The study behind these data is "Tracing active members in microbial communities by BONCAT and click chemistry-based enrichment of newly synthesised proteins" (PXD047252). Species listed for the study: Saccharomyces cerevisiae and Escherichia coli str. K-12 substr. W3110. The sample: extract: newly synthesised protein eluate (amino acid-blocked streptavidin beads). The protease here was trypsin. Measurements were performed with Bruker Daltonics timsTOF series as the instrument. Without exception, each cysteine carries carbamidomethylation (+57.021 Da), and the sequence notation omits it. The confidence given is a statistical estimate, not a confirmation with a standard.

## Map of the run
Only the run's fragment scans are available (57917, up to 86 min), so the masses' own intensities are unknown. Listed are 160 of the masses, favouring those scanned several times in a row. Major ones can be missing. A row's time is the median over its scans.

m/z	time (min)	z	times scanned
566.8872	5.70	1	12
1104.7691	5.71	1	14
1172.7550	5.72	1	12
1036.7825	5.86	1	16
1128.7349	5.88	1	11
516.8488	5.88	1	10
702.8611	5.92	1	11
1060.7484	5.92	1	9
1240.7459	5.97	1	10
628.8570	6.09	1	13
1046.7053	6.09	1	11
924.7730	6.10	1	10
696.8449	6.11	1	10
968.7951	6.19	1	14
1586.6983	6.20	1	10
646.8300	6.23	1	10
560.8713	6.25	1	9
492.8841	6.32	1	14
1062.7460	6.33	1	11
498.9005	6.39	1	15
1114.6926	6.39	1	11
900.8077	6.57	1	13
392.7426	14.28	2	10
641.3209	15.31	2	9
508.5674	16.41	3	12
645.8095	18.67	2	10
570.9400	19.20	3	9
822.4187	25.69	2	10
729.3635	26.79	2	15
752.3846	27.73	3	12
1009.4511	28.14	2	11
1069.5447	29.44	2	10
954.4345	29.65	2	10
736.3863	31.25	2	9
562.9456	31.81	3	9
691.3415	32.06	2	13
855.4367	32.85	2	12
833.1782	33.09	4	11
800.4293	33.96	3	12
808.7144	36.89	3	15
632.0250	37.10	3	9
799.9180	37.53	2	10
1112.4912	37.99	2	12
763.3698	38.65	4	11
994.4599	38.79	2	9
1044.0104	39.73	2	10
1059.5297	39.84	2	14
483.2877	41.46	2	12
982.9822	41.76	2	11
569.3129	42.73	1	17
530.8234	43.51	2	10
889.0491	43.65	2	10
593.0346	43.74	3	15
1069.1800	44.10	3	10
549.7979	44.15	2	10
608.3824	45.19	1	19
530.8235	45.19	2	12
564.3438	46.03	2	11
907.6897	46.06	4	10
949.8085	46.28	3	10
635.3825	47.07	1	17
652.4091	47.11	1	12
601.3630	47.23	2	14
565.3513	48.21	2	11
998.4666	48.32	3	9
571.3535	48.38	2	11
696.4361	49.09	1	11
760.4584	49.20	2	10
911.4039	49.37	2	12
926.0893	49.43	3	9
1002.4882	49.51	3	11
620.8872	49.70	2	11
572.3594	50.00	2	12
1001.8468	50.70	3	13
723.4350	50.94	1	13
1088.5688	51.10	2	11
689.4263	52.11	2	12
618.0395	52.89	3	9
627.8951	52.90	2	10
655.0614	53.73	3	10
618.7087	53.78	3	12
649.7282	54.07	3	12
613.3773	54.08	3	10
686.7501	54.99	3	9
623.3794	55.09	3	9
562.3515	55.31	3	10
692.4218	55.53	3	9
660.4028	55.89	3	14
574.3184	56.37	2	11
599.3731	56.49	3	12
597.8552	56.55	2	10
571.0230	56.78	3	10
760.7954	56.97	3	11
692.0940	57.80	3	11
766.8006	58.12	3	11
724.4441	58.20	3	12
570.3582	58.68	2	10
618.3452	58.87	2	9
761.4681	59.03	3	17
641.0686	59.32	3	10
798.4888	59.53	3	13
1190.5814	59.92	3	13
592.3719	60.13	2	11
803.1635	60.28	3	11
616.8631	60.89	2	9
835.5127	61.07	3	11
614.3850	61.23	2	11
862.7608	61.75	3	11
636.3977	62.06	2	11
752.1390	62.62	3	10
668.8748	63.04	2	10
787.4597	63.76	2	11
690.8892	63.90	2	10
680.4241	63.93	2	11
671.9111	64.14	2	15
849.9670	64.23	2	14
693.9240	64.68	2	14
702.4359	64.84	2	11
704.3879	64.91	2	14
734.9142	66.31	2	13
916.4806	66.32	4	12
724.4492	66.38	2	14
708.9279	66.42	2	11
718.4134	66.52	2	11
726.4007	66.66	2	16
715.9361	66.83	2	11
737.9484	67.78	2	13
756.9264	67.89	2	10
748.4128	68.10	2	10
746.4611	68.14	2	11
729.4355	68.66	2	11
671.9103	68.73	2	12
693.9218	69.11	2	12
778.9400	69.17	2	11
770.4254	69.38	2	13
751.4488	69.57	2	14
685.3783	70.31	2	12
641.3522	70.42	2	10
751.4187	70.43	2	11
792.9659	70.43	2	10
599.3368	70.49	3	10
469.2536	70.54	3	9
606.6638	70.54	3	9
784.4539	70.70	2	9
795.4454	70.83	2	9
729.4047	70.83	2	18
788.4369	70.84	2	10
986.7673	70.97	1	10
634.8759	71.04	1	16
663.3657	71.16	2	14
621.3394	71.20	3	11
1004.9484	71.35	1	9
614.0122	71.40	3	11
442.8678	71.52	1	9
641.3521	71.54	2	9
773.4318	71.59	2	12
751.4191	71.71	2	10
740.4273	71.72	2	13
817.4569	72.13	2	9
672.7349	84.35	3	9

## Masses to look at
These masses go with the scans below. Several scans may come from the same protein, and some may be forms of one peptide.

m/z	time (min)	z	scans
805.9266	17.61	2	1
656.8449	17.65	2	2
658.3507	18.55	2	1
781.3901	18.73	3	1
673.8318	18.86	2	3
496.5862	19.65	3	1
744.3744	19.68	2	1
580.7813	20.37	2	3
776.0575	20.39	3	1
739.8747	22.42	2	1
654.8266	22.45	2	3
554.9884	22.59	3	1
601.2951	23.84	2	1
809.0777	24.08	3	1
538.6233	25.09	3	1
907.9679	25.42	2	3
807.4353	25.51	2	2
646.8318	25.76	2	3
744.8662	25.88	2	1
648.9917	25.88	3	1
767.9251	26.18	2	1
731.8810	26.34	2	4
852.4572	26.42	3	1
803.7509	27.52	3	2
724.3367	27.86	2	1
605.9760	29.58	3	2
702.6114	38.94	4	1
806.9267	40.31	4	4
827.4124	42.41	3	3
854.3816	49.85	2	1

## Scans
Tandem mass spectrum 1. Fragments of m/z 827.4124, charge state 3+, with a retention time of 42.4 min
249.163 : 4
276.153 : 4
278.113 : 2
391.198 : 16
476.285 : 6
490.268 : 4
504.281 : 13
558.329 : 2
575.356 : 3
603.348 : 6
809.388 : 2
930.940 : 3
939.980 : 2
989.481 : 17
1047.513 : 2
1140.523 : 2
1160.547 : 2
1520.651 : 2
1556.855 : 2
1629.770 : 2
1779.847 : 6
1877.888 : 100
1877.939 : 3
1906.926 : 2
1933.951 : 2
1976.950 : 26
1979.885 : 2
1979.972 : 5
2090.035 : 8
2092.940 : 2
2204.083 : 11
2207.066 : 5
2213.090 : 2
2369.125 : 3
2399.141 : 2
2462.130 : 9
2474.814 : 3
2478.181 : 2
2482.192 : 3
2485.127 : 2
Best match: LYNIVPYGIDATGHIDYADLEK
Estimated confidence: strong
Source protein: Serine hydroxymethyltransferase (glyA, Q8XA55)
Interpreted peaks: a2 (249.163), y2 (276.153), int(YN) (278.113), b3 (391.198), a4 (476.285), b4 (504.281), a5 (575.356), b5 (603.348), y15^2 (809.388), y17-17^2 (930.940), y10 (1160.547), y17 (1877.888), b18 (1976.950), y19 (2090.035), y20 (2204.083)

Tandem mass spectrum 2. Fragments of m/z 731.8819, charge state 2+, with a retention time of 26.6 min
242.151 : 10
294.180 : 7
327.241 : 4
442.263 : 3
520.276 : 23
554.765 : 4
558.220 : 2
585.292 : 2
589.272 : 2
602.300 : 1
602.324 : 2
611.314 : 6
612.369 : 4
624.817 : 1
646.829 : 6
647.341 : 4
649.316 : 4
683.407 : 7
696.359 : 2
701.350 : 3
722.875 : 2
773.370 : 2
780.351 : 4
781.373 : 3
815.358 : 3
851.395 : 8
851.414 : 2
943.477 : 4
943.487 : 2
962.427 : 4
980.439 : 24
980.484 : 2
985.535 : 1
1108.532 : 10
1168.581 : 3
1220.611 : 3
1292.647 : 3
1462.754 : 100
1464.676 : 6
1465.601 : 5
Best match: AVALKEAMEPEFK
Estimated confidence: very strong
Source protein: Serine hydroxymethyltransferase (glyA, Q8XA55)
Interpreted peaks: b3 (242.151), y2 (294.180), int(ALKE) (442.263), y4 (520.276), y9^2 (554.765), b11^2 (585.292), y10-18^2 (602.300), y10^2 (611.314), b6 (612.369), y11^2 (646.829), y5 (649.316), b7 (683.407), y12^2 (696.359), p-18^2 (722.875), y6 (780.351), y7 (851.395), b9 (943.487), y8-18 (962.427), y8 (980.439), y9 (1108.532), y11 (1292.647), p (1462.754)

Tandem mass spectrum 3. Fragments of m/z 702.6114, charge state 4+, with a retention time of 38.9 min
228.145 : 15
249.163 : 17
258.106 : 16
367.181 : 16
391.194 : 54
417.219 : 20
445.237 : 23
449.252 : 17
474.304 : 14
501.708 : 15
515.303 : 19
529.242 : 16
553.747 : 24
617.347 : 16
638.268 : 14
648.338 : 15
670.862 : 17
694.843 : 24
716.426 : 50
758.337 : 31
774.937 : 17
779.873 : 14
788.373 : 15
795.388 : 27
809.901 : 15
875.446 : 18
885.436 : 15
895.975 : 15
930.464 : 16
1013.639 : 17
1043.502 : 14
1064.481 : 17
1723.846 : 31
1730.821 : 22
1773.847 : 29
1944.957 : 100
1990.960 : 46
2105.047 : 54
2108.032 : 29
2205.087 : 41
Best match: LYNIVPYGIDATGHIDYADLEKQAK
Estimated confidence: strong
Source protein: Serine hydroxymethyltransferase (glyA, Q8XA55)
Interpreted peaks: a2 (249.163), b3 (391.194), y4 (474.304), int(HIDY) (529.242), y6 (716.426), y18 (1944.957), y19 (2108.032), b20 (2205.087)

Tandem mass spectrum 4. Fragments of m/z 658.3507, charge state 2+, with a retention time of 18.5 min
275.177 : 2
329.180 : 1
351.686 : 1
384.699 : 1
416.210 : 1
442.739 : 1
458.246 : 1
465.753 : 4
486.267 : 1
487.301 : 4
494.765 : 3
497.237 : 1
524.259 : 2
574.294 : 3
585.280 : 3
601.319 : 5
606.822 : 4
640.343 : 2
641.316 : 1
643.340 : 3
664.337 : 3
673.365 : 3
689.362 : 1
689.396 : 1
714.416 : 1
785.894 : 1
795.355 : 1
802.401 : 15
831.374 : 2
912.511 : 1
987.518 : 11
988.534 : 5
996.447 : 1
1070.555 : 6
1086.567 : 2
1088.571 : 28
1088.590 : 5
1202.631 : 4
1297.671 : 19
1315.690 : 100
Best match: NLTGKEADAALGR
Estimated confidence: very strong
Source protein: Serine hydroxymethyltransferase (glyA, Q8XA55)
Interpreted peaks: b3 (329.180), int(TGKE) (416.210), y9^2 (465.753), y5 (487.301), y12^2 (601.319), b6 (643.340), y7 (673.365), y8 (802.401), y10 (987.518), y11-18 (1070.555), y11 (1088.571), p (1315.690)

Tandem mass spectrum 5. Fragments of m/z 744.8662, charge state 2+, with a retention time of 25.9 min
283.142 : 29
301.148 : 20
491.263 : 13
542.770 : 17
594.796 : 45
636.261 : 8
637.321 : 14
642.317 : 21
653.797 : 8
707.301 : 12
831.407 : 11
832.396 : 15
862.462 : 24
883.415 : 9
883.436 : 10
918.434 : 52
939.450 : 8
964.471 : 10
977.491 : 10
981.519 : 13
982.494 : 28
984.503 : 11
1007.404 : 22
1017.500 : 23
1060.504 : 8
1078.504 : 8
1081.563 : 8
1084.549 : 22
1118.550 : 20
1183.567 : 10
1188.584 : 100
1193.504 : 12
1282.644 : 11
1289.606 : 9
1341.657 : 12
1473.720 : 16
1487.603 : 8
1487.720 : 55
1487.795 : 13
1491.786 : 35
Best match: NSVPNDPKSPFVTS
Estimated confidence: very strong
Source protein: Serine hydroxymethyltransferase (glyA, Q8XA55)
Interpreted peaks: b3-18 (283.142), b3 (301.148), y11^2 (594.796), y6 (637.321), b7-17 (707.301), y8 (862.462), b9 (939.450), y9 (977.491), b11 (1183.567), y11 (1188.584), b12 (1282.644)

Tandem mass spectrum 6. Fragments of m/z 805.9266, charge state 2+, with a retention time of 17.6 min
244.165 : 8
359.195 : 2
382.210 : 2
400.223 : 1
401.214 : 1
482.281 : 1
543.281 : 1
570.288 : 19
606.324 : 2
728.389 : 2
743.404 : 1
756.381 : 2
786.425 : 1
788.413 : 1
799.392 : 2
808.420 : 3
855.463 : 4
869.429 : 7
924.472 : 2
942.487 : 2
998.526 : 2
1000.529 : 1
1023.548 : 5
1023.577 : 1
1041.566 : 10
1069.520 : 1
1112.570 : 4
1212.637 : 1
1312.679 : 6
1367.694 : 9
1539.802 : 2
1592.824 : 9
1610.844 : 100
Best match: ANITVNKNSVPNDPK
Estimated confidence: very strong
Source protein: Serine hydroxymethyltransferase (glyA, Q8XA55)
Interpreted peaks: y2 (244.165), y3 (359.195), b4-18 (382.210), b4 (400.223), y5 (570.288), y11^2 (606.324), y7 (756.381), b8 (855.463), b9-18 (924.472), b9 (942.487), y9 (998.526), b10-18 (1023.548), b10 (1041.566), y10 (1112.570), y12 (1312.679), b13 (1367.694), y14 (1539.802), p (1610.844)

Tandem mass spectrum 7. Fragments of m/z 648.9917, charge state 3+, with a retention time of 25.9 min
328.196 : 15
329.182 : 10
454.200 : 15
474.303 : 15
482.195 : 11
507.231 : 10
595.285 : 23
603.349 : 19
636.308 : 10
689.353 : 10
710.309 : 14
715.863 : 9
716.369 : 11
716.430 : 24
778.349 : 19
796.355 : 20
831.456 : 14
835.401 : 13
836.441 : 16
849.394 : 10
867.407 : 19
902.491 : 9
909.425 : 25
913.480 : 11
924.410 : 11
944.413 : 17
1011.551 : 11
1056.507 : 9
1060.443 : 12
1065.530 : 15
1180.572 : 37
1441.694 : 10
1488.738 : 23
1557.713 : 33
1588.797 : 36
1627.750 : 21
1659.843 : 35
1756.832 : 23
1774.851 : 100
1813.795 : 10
Best match: GIDATGHIDYADLEKQAK
Estimated confidence: very strong
Source protein: Serine hydroxymethyltransferase (glyA, Q8XA55)
Interpreted peaks: y3-18 (328.196), y3-17 (329.182), y4 (474.303), y5 (603.349), y12^2 (715.863), y12^2 iso1 (716.369), y6 (716.430), y7 (831.456), y8 (902.491), y10 (1180.572), y14 (1588.797), y15 (1659.843), y16-18 (1756.832), y16 (1774.851)

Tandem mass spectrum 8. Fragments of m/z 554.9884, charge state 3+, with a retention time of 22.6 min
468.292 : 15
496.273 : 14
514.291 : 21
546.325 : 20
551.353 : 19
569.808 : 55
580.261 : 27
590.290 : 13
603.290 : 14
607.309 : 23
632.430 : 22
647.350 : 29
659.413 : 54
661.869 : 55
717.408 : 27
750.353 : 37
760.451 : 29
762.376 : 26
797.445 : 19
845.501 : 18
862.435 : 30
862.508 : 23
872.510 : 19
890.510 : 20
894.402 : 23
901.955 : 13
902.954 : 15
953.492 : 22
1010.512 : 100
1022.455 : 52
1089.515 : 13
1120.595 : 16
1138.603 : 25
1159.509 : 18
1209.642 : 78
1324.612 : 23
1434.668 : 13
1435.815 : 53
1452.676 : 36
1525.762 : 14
Best match: GGLILAKGGSEELYKK
Estimated confidence: strong
Source protein: Serine hydroxymethyltransferase (glyA, Q8XA55)
Interpreted peaks: y4 (551.353), y10^2 (569.808), y12^2 (661.869), y8 (953.492), y9 (1010.512), y10-18 (1120.595), y10 (1138.603), y11 (1209.642), y13 (1435.815)
Probable co-eluting peptide: GLETPLRPPVHEMDNETRK [z=4] - y5 (647.350), y6 (762.376), y8 (1022.455), y9 (1159.509)

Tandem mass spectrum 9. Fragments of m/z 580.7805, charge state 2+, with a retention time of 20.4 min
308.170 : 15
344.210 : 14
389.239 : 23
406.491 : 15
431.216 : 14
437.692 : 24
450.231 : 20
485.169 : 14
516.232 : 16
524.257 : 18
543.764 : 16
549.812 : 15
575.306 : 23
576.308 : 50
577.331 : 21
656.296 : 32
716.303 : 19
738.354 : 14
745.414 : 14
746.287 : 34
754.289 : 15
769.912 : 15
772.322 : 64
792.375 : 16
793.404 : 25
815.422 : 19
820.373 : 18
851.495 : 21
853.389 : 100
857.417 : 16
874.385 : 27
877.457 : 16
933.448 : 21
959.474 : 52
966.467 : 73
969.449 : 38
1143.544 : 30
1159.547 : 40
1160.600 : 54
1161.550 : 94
Best match: GHIDYADLEK
Estimated confidence: very strong
Source protein: Serine hydroxymethyltransferase (glyA, Q8XA55)
Interpreted peaks: b3 (308.170), y3 (389.239), y9-17^2 (543.764), y5 (575.306), y6 (738.354), b7 (772.322), y7 (853.389), y8 (966.467)

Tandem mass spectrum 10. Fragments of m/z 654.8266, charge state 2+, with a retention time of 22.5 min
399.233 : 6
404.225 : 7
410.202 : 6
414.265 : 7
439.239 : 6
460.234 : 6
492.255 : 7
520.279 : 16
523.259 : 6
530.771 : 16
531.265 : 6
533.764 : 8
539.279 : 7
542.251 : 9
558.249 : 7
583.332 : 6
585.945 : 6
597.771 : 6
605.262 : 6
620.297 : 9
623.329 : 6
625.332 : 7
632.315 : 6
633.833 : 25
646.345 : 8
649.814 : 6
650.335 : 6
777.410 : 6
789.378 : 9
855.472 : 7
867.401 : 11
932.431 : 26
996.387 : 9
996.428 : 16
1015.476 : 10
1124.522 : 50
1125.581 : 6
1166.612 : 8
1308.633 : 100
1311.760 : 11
Best match: ALKEAM(+15.99)EPEFK
Estimated confidence: very strong
Source protein: Serine hydroxymethyltransferase (glyA, Q8XA55)
Interpreted peaks: y4 (520.279), b7 (789.378), y7 (867.401), y8-64 (932.431), y8 (996.428), b9 (1015.476), y9 (1124.522)

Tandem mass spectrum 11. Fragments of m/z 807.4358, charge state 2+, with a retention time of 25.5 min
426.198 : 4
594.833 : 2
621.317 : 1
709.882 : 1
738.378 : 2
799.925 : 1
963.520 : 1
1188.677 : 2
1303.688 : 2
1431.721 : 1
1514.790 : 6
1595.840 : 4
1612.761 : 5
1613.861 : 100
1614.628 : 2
Best match: VPNDPKSPFVTSGIR
Estimated confidence: strong
Source protein: Serine hydroxymethyltransferase (glyA, Q8XA55)
Interpreted peaks: b4 (426.198), y11^2 (594.833), b7 (738.378), y9 (963.520), y11 (1188.677), y12 (1303.688), y14 (1514.790), p (1613.861)

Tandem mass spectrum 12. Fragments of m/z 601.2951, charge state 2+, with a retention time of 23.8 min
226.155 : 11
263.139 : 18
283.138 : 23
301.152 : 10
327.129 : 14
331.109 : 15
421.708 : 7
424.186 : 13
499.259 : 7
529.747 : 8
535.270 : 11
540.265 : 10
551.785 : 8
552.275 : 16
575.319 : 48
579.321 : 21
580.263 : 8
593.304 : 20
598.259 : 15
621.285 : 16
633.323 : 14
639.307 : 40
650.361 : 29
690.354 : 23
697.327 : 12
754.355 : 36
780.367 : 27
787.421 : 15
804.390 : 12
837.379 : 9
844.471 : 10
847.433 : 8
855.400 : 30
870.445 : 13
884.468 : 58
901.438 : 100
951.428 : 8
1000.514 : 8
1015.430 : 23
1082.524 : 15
Against scan 5, the neutral mass is about 287.14 Da lighter. Shared peaks include that scan's b3. Shifted by that mass: that scan's y8 to 575.319 (y5 here), y9 to 690.354 (y6 here), y11 to 901.438 (y8 here).
Best match: NSVPNDPKSPF
Estimated confidence: very strong
Source protein: Serine hydroxymethyltransferase (glyA, Q8XA55)
Interpreted peaks: y2 (263.139), b3-18 (283.138), b3 (301.152), int(PND) (327.129), int(PNDP) (424.186), y10-18^2 (535.270), int(PNDPK) (552.275), y5 (575.319), int(PNDPKS) (639.307), y6 (690.354), y7 (804.390), y8 (901.438), y9 (1000.514)

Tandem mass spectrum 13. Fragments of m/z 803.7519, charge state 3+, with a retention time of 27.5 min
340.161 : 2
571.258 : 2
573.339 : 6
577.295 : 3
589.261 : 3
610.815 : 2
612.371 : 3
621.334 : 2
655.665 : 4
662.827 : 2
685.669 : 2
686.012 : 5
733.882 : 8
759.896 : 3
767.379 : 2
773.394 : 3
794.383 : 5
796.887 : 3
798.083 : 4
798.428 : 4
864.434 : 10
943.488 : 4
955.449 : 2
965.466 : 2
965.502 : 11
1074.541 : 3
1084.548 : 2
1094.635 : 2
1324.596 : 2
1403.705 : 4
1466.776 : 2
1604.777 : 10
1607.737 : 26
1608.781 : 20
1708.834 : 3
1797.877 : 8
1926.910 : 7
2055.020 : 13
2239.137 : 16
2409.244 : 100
Against scan 2, the neutral mass is about 946.48 Da heavier. Shared peaks include that scan's b6 and b9. Moved by the same mass, divided by the ion's charge: that scan's y4 to 1466.776 (y12 here), y7 to 1797.877 (y15 here), y8 to 1926.910 (y16 here), y9 to 2055.020 (y17 here), y10^2 to 1084.548 (y18^2 here).
Best match: AVALKEAMEPEFKTYQQQVAK
Estimated confidence: very strong
Source protein: Serine hydroxymethyltransferase (glyA, Q8XA55)
Interpreted peaks: y5 (573.339), b6 (612.371), y12^2 (733.882), b14^2 (773.394), p-17^3 (798.083), b9 (943.488), y16-17^2 (955.449), y8 (965.502), y18^2 (1084.548), y12 (1466.776), b15 (1708.834), y15 (1797.877), y16 (1926.910), y17 (2055.020), y19 (2239.137), p (2409.244)

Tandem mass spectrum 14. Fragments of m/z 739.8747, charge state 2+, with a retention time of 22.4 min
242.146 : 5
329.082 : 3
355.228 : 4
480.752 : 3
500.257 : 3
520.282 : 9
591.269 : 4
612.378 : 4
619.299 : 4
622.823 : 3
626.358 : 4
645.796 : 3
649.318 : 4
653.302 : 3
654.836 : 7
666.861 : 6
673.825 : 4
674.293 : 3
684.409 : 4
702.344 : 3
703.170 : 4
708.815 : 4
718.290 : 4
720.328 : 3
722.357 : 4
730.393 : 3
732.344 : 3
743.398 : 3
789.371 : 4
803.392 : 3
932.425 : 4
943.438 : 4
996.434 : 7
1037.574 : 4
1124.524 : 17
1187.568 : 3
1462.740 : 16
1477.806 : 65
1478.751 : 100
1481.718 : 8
Relative to scan 2, this peptide measures about 15.99 Da heavier. Shared peaks include that scan's b3, b6, y4 and y5. Moved by the same mass, divided by the ion's charge: that scan's y8 to 996.434, y9 to 1124.524, y10^2 to 619.299, y11^2 to 654.836.
Best match: AVALKEAM(+15.99)EPEFK
Estimated confidence: very strong
Source protein: Serine hydroxymethyltransferase (glyA, Q8XA55)
Interpreted peaks: b3 (242.146), b4 (355.228), y4 (520.282), b6 (612.378), y10^2 (619.299), y5 (649.318), y11^2 (654.836), y7-64 (803.392), y8 (996.434), y9 (1124.524), p (1478.751)

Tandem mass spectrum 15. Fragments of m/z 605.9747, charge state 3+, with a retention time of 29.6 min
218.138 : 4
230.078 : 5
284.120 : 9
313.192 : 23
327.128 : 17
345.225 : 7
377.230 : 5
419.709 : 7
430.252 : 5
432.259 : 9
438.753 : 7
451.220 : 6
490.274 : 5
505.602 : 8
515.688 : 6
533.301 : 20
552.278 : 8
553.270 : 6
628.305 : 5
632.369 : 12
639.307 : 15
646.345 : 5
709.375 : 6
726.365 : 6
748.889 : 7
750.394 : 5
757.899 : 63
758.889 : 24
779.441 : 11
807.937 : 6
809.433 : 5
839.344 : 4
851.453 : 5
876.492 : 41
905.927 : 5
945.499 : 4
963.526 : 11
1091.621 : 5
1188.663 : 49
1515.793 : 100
Best match: N(+0.98)SVPNDPKSPFVTSGIR
Estimated confidence: moderate
Alternatives: NSVPNDPKSPFVTSGIR selected as M+1 (very weak)
A deamidated peptide is hard to tell from a heavier isotope of the unmodified one.
Source protein: Serine hydroxymethyltransferase (glyA, Q8XA55), if the peptide is right
Interpreted peaks, assuming the first: int(ND) (230.078), b3-18 (284.120), int(PND) (327.128), y3 (345.225), y4 (432.259), y8^2 (438.753), y14^3 (505.602), y5 (533.301), int(PNDPK) (552.278), y6 (632.369), int(PNDPKS) (639.307), y13^2 (709.375), y14-18^2 (748.889), y14^2 (757.899), y7 (779.441), y8 (876.492), y9-18 (945.499), y9 (963.526), y10 (1091.621), y11 (1188.663)

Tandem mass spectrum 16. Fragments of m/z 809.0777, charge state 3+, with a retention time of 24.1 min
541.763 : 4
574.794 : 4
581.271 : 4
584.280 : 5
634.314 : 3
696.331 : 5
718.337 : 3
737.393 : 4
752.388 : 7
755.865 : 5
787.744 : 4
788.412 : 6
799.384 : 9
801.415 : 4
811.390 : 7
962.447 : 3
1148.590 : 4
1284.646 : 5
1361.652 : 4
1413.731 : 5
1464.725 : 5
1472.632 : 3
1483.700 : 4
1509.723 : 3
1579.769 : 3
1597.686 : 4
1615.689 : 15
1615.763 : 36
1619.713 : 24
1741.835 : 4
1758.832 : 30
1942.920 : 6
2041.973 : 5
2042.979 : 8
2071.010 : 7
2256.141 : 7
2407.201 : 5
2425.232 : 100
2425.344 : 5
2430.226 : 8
Best match: AVALKEAM(+15.99)EPEFKTYQQQVAK
Estimated confidence: weak
Source protein: Serine hydroxymethyltransferase (glyA, Q8XA55), if the peptide is right
Interpreted peaks: b11-18^2 (584.280), y19^3 (752.388), y16 (1942.920), y17 (2071.010), p (2425.232)

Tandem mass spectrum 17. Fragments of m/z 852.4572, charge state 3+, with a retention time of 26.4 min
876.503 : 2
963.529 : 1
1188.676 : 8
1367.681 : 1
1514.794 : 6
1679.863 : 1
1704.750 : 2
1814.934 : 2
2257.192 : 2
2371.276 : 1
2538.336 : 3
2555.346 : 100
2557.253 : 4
Relative to scan 11, this peptide measures about 941.49 Da heavier. Recurring here: scan 11's y9, y11 and y14. Moved by the same mass: scan 11's b4 to 1367.681 (b13 here), b7 to 1679.863 (b16 here).
Best match: ANITVNKNSVPNDPKSPFVTSGIR
Estimated confidence: strong
Source protein: Serine hydroxymethyltransferase (glyA, Q8XA55)
Interpreted peaks: y8 (876.503), y9 (963.529), y11 (1188.676), b13 (1367.681), y14 (1514.794), b16 (1679.863), y17 (1814.934), y21 (2257.192), p (2555.346)

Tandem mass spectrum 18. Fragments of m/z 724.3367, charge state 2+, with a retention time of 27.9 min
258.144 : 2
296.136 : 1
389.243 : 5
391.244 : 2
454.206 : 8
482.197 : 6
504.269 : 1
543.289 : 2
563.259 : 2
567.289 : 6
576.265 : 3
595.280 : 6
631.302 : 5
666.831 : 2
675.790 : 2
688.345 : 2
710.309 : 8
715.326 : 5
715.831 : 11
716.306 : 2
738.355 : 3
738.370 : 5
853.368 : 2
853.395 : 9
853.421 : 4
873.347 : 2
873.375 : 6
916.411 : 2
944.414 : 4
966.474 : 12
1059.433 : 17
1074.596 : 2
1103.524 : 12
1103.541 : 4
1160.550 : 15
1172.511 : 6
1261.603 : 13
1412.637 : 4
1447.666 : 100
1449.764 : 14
Against scan 9, this peptide measures about 287.11 Da heavier. Shared peaks include scan 9's y3, y6, y7 and y8. Shifted by that mass: that scan's b3 to 595.280 (b6 here), b7 to 1059.433 (b10 here).
Best match: DATGHIDYADLEK
Estimated confidence: very strong
Source protein: Serine hydroxymethyltransferase (glyA, Q8XA55)
Interpreted peaks: y2-18 (258.144), int(TGH) (296.136), y3 (389.243), a5 (454.206), b5 (482.197), y4 (504.269), a6 (567.289), b6 (595.280), y11^2 (631.302), y12^2 (666.831), b7 (710.309), p-18^2 (715.326), p-17^2 (715.831), y6 (738.370), y7 (853.395), b8 (873.375), a9 (916.411), b9 (944.414), y8 (966.474), b10 (1059.433), y9 (1103.541), y10 (1160.550), b11 (1172.511), y11 (1261.603), p (1447.666)

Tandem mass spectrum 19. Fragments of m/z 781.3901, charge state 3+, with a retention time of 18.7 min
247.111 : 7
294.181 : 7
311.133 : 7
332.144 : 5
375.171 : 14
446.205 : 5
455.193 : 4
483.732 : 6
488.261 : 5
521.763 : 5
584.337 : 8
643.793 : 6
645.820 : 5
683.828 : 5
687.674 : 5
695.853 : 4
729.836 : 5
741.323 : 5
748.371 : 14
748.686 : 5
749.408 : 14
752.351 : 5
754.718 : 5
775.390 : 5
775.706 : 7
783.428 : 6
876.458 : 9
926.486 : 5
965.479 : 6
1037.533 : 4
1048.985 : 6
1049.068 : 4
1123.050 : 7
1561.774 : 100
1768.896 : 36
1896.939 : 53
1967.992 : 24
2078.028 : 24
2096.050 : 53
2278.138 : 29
Best match: VM(+15.99)QAQGSQLTNKYAEGYPGKR
Estimated confidence: weak
Source protein: Serine hydroxymethyltransferase (glyA, Q8XA55), if the peptide is right
Interpreted peaks: b2 (247.111), b3 (375.171), b4 (446.205), y20^3 (748.371), p-18^3 (775.390), y16 (1768.896), y17 (1896.939), y18 (1967.992), y19-18 (2078.028), y19 (2096.050)

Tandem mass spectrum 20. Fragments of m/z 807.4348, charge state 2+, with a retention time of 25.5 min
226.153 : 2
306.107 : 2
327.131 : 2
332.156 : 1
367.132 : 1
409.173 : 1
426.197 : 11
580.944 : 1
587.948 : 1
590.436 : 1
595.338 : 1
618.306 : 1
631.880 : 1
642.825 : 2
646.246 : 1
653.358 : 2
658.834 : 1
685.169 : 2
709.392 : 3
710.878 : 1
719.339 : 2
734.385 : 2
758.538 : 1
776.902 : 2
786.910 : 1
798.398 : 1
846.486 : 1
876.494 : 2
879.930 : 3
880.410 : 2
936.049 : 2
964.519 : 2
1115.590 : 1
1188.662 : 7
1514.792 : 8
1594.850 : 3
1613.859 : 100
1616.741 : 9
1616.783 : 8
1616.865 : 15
Same precursor as scan 11 and at about the same time. The peaks in common include scan 11's b4, y11 and y14.
Best match: VPNDPKSPFVTSGIR
Estimated confidence: weak
Source protein: Serine hydroxymethyltransferase (glyA, Q8XA55), if the peptide is right
Interpreted peaks: b4-17 (409.173), b4 (426.197), y8 (876.494), y11 (1188.662), y14 (1514.792), p (1613.859)

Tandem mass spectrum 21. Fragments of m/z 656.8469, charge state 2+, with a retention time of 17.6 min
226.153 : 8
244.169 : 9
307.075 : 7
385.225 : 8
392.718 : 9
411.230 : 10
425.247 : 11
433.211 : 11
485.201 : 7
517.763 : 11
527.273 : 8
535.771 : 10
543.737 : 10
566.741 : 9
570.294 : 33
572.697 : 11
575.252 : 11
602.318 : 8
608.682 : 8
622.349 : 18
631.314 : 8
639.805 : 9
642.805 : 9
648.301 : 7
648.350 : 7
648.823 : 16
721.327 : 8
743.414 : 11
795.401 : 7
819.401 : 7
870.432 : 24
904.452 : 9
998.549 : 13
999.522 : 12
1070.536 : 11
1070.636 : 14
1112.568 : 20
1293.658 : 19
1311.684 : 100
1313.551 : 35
Compared with scan 6, the neutral mass is about 298.16 Da lighter. The peaks in common include scan 6's y2, y5, y9 and y10. Shifted by that mass: scan 6's b10 to 743.414 (b7 here).
Best match: TVNKNSVPNDPK
Estimated confidence: moderate
Source protein: Serine hydroxymethyltransferase (glyA, Q8XA55), if the peptide is right
Interpreted peaks: y2 (244.169), b4-18 (425.247), y5 (570.294), p-17^2 (648.350), b7 (743.414), y8 (870.432), y9 (998.549), y10 (1112.568)

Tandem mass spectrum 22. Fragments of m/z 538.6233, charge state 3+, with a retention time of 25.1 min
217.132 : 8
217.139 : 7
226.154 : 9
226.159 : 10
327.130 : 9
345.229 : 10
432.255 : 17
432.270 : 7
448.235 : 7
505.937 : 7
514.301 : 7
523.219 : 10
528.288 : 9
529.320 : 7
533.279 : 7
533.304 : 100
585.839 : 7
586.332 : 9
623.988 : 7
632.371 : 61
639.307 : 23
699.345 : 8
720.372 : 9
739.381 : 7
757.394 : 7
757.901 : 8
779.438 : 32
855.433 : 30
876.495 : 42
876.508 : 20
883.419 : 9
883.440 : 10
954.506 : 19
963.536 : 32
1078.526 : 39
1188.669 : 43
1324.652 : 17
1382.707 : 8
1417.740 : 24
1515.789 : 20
Best match: VPNDPKSPFVTSGIR
Estimated confidence: very strong
Source protein: Serine hydroxymethyltransferase (glyA, Q8XA55)
Interpreted peaks: int(PK) (226.154), int(PND) (327.130), y4 (432.255), y5 (533.304), y11-18^2 (585.839), y11-17^2 (586.332), y6 (632.371), int(PNDPKS) (639.307), b14^2 (720.372), y14^2 (757.901), y7 (779.438), y8 (876.495), y11 (1188.669), y13 (1417.740)

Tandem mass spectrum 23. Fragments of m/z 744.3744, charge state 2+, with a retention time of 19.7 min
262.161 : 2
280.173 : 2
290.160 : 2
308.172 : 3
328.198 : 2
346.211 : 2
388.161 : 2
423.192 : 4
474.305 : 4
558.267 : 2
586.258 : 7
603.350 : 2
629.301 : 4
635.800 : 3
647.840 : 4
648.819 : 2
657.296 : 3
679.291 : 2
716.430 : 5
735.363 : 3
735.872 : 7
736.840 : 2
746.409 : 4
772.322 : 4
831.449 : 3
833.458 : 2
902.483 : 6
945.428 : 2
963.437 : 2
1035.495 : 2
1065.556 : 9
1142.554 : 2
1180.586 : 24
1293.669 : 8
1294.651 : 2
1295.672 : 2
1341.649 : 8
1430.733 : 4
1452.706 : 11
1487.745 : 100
Relative to scan 9, the neutral mass is about 327.19 Da heavier. Recurring here: that scan's b3 and b7. Moved by the same mass: scan 9's y3 to 716.430 (y6 here), y5 to 902.483 (y8 here), y6 to 1065.556 (y9 here), y7 to 1180.586 (y10 here), y8 to 1293.669 (y11 here).
Best match: GHIDYADLEKQAK
Estimated confidence: very strong
Source protein: Serine hydroxymethyltransferase (glyA, Q8XA55)
Interpreted peaks: a3 (280.173), b3-18 (290.160), b3 (308.172), y3-18 (328.198), y3 (346.211), b4 (423.192), y4 (474.305), a5 (558.267), b5 (586.258), y5 (603.350), a6 (629.301), b11^2 (635.800), b6 (657.296), y6 (716.430), p-18^2 (735.363), p-17^2 (735.872), b7 (772.322), y7 (831.449), y8 (902.483), y9 (1065.556), b10 (1142.554), y10 (1180.586), y11 (1293.669), b12 (1341.649), y12 (1430.733), p (1487.745)

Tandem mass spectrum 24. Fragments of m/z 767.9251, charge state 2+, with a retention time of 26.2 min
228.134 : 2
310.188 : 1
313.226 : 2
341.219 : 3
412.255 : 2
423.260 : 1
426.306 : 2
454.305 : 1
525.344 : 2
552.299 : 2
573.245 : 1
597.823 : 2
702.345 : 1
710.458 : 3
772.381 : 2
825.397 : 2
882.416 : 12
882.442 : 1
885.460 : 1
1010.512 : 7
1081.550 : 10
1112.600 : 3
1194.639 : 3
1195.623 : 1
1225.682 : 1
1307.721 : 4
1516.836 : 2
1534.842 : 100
Compared with scan 8, this peptide measures about 128.11 Da lighter. Shifted by that mass, divided by the ion's charge: that scan's y8 to 825.397 (y7 here), y9 to 882.416 (y8 here), y10 to 1010.512 (y9 here), y11 to 1081.550 (y10 here), y12^2 to 597.823 (y11^2 here).
Best match: GGLILAKGGSEELYK
Estimated confidence: very strong
Source protein: Serine hydroxymethyltransferase (glyA, Q8XA55)
Interpreted peaks: b3 (228.134), a4 (313.226), b4 (341.219), y3 (423.260), a5 (426.306), b5 (454.305), b6 (525.344), y4 (552.299), y11^2 (597.823), b8 (710.458), y7 (825.397), y8 (882.416), y9 (1010.512), y10 (1081.550), b12 (1112.600), y11 (1194.639), b13 (1225.682), y12 (1307.721), p (1534.842)

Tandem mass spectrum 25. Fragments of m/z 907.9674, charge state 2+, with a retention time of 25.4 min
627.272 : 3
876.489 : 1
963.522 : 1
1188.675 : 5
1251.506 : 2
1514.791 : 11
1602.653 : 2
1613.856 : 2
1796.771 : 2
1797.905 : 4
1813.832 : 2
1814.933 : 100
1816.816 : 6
Compared with scan 11, the neutral mass is about 201.06 Da heavier. Shared peaks include that scan's y9, y11 and y14. Shifted by that mass: scan 11's b4 to 627.272 (b6 here).
Best match: NSVPNDPKSPFVTSGIR
Estimated confidence: strong
Source protein: Serine hydroxymethyltransferase (glyA, Q8XA55)
Interpreted peaks: b6 (627.272), y8 (876.489), y9 (963.522), y11 (1188.675), y14 (1514.791), y15 (1613.856), p (1814.933)

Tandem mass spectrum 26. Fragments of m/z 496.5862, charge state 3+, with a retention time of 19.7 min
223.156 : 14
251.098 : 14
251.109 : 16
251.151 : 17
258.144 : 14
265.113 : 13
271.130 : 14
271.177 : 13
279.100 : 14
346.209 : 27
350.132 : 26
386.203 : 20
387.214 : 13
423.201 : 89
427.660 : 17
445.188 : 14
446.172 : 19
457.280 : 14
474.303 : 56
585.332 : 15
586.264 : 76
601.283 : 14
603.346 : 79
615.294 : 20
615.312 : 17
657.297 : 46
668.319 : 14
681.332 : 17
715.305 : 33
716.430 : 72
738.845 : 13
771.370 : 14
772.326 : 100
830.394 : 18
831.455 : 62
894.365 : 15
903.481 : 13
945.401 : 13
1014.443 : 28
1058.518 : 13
The same neutral mass as scan 23, in a different charge state and at about the same time. Shared peaks include that scan's b5, b6, b7, y3, y4, y5, y6 and y7.
Best match: GHIDYADLEKQAK
Estimated confidence: very strong
Source protein: Serine hydroxymethyltransferase (glyA, Q8XA55)
Interpreted peaks: int(HI-28) (223.156), int(HI) (251.151), int(EK) (258.144), int(DY) (279.100), y3 (346.209), int(DYA) (350.132), int(EKQ) (386.203), b4 (423.201), y4-17 (457.280), y4 (474.303), y5-18 (585.332), b5 (586.264), y5 (603.346), b6 (657.297), y6 (716.430), b7 (772.326), y7 (831.455), b9 (1014.443)

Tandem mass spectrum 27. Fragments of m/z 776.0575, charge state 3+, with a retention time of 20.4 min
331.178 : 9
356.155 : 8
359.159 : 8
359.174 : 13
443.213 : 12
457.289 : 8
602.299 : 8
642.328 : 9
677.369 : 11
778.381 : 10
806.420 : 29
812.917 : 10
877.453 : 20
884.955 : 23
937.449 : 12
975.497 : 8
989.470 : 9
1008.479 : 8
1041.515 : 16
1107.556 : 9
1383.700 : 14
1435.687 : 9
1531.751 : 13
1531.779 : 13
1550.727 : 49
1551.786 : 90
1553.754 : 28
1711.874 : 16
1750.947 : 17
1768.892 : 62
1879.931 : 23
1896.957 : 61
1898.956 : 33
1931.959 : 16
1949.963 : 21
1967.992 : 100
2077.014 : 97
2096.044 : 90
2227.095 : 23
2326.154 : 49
Best match: VMQAQGSQLTNKYAEGYPGKR
Estimated confidence: very strong
Source protein: Serine hydroxymethyltransferase (glyA, Q8XA55)
Interpreted peaks: a3 (331.178), b3 (359.174), y4 (457.289), y6 (677.369), y7 (806.420), y14^2 (812.917), y8 (877.453), y16^2 (884.955), y18-18^2 (975.497), y12 (1383.700), y15 (1711.874), y16 (1768.892), y17-17 (1879.931), y17 (1896.957), y18-18 (1949.963), y18 (1967.992), y19 (2096.044), y20 (2227.095), p (2326.154)

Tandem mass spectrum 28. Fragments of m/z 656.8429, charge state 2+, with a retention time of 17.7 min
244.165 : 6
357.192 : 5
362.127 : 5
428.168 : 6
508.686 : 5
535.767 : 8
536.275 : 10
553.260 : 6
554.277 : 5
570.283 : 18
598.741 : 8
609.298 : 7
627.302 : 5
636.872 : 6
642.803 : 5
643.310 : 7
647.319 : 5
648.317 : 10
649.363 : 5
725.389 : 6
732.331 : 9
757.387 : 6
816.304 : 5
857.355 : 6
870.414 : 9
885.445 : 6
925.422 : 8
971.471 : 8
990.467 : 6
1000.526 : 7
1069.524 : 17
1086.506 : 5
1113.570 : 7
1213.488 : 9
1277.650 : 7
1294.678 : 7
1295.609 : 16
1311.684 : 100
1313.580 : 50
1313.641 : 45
Compared with scan 6, this peptide measures about 298.17 Da lighter. Shared peaks include that scan's y2 and y5. Moved by the same mass: that scan's b13 to 1069.524 (b10 here).
Best match: TVNKNSVPNDPK
Estimated confidence: weak
Source protein: Serine hydroxymethyltransferase (glyA, Q8XA55), if the peptide is right
Interpreted peaks: y2 (244.165), y5-17 (553.260), y5 (570.283), b6-17 (627.302), b7-18 (725.389), y8 (870.414), b10 (1069.524)

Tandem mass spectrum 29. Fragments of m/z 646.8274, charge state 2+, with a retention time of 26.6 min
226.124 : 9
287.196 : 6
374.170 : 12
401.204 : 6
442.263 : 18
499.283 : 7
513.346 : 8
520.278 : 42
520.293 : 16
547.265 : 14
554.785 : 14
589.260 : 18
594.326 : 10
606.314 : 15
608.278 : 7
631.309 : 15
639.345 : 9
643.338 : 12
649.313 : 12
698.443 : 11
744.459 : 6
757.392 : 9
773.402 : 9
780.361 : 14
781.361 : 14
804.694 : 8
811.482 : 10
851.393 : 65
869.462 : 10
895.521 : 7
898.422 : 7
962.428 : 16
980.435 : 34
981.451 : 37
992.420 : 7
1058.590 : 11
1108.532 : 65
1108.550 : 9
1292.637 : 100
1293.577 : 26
Against scan 10, this peptide measures about 16.00 Da lighter. Recurring here: scan 10's y4. Shifted by that mass: that scan's y7 to 851.393, y8 to 980.435, y9 to 1108.532.
Best match: ALKEAMEPEFK
Estimated confidence: very strong
Source protein: Serine hydroxymethyltransferase (glyA, Q8XA55)
Interpreted peaks: int(PEF) (374.170), b4 (442.263), y4 (520.278), y5-18 (631.309), y5 (649.313), y6 (780.361), y7 (851.393), y8-18 (962.428), y8 (980.435), y9 (1108.532)

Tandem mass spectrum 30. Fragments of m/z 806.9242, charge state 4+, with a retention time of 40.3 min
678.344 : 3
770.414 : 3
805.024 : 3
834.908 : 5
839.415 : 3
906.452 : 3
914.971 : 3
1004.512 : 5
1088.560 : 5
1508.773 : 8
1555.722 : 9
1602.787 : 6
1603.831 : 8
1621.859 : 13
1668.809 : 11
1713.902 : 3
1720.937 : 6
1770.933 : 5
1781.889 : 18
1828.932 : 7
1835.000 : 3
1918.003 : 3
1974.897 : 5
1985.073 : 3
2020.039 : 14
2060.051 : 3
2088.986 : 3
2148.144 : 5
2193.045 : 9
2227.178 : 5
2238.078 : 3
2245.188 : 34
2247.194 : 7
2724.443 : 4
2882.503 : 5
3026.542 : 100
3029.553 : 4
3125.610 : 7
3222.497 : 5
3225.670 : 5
Best match: VVSGGTDNHLFLVDLVDKNLTGKEADAALGR
Estimated confidence: strong
Source protein: Serine hydroxymethyltransferase (glyA, Q8XA55)
Interpreted peaks: y11 (1088.560), b17 (1781.889), y19 (1985.073), y21-18 (2227.178), y21 (2245.188), y25 (2724.443), y27 (2882.503), y29 (3026.542), y30 (3125.610)

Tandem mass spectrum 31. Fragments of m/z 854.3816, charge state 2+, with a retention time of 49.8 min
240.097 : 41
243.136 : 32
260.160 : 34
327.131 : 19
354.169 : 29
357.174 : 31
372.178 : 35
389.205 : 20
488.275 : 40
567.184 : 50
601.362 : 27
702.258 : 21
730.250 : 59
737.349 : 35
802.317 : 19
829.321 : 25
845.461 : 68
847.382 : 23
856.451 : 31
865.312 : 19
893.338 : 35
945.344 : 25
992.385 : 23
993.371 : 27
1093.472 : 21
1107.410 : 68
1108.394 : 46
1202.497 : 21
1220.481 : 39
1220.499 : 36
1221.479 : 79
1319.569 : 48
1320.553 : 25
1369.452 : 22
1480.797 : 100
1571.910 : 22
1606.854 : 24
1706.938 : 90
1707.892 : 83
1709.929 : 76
Best match: YYGGCEYVDIVEQL
Estimated confidence: very strong
Source protein: Serine hydroxymethyltransferase (glyA, Q8XA55)
Interpreted peaks: y2-17 (243.136), y2 (260.160), b2 (327.131), y3-17 (372.178), y3 (389.205), y4 (488.275), y5 (601.362), a6 (702.258), b6 (730.250), b8 (992.385), b9 (1107.410), b10-18 (1202.497), b10 (1220.499), b11 (1319.569)

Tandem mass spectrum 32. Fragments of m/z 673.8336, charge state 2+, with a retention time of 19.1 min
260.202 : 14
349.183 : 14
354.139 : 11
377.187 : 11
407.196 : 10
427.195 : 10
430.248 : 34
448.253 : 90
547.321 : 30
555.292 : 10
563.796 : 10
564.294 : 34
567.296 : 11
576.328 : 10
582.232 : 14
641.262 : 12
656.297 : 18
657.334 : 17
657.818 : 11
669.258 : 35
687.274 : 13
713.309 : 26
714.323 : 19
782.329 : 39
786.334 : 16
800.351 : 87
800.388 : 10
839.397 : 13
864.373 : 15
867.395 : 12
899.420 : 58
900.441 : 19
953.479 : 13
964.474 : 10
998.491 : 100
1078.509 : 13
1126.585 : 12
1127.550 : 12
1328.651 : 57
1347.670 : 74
Best match: GYKVVSGGTDNHL
Estimated confidence: very strong
Source protein: Serine hydroxymethyltransferase (glyA, Q8XA55)
Interpreted peaks: b3 (349.183), b4-18 (430.248), b4 (448.253), b5 (547.321), y11-17^2 (555.292), y11^2 (563.796), y6 (656.297), y7 (713.309), y8-18 (782.329), y8 (800.351), y9 (899.420), b10 (964.474), y10 (998.491), b11 (1078.509), y11 (1126.585)

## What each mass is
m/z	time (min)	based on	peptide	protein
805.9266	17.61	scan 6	ANITVNKNSVPNDPK	glyA
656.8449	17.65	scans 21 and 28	TVNKNSVPNDPK (uncertain)	glyA, if the peptide is right
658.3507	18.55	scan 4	NLTGKEADAALGR	glyA
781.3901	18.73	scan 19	VM(+15.99)QAQGSQLTNKYAEGYPGKR (uncertain)	glyA, if the peptide is right
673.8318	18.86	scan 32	GYKVVSGGTDNHL	glyA
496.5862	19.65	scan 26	GHIDYADLEKQAK	glyA
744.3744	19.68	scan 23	GHIDYADLEKQAK	glyA
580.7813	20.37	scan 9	GHIDYADLEK	glyA
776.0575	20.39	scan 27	VMQAQGSQLTNKYAEGYPGKR	glyA
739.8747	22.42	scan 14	AVALKEAM(+15.99)EPEFK	glyA
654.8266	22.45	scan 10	ALKEAM(+15.99)EPEFK	glyA
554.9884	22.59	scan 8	GGLILAKGGSEELYKK	glyA
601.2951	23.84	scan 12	NSVPNDPKSPF	glyA
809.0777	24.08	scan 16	AVALKEAM(+15.99)EPEFKTYQQQVAK (uncertain)	glyA, if the peptide is right
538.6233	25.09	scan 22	VPNDPKSPFVTSGIR	glyA
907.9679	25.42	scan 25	NSVPNDPKSPFVTSGIR	glyA
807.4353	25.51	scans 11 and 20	VPNDPKSPFVTSGIR	glyA
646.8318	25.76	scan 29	ALKEAMEPEFK	glyA
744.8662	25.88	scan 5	NSVPNDPKSPFVTS	glyA
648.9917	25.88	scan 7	GIDATGHIDYADLEKQAK	glyA
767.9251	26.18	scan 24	GGLILAKGGSEELYK	glyA
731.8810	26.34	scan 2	AVALKEAMEPEFK	glyA
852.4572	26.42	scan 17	ANITVNKNSVPNDPKSPFVTSGIR	glyA
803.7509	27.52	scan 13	AVALKEAMEPEFKTYQQQVAK	glyA
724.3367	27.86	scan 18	DATGHIDYADLEK	glyA
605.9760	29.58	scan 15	N(+0.98)SVPNDPKSPFVTSGIR (uncertain)	glyA, if the peptide is right
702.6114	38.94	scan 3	LYNIVPYGIDATGHIDYADLEKQAK	glyA
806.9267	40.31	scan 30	VVSGGTDNHLFLVDLVDKNLTGKEADAALGR	glyA
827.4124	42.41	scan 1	LYNIVPYGIDATGHIDYADLEK	glyA
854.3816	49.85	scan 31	YYGGCEYVDIVEQL	glyA

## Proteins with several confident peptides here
- Scans 1, 2, 3, 4, 5, 6, 7, 8, 9, 10, 11, 12, 13, 14, 17, 18, 22, 23, 24, 25, 26, 27, 29, 30, 31 and 32: 22 peptides of Serine hydroxymethyltransferase (glyA, Q8XA55). These scans cover residues 43-77, 139-163, 236-251, 273-293 and 306-363 of its 417 residues. Scans 15, 16, 19, 20, 21 and 28 may belong here too.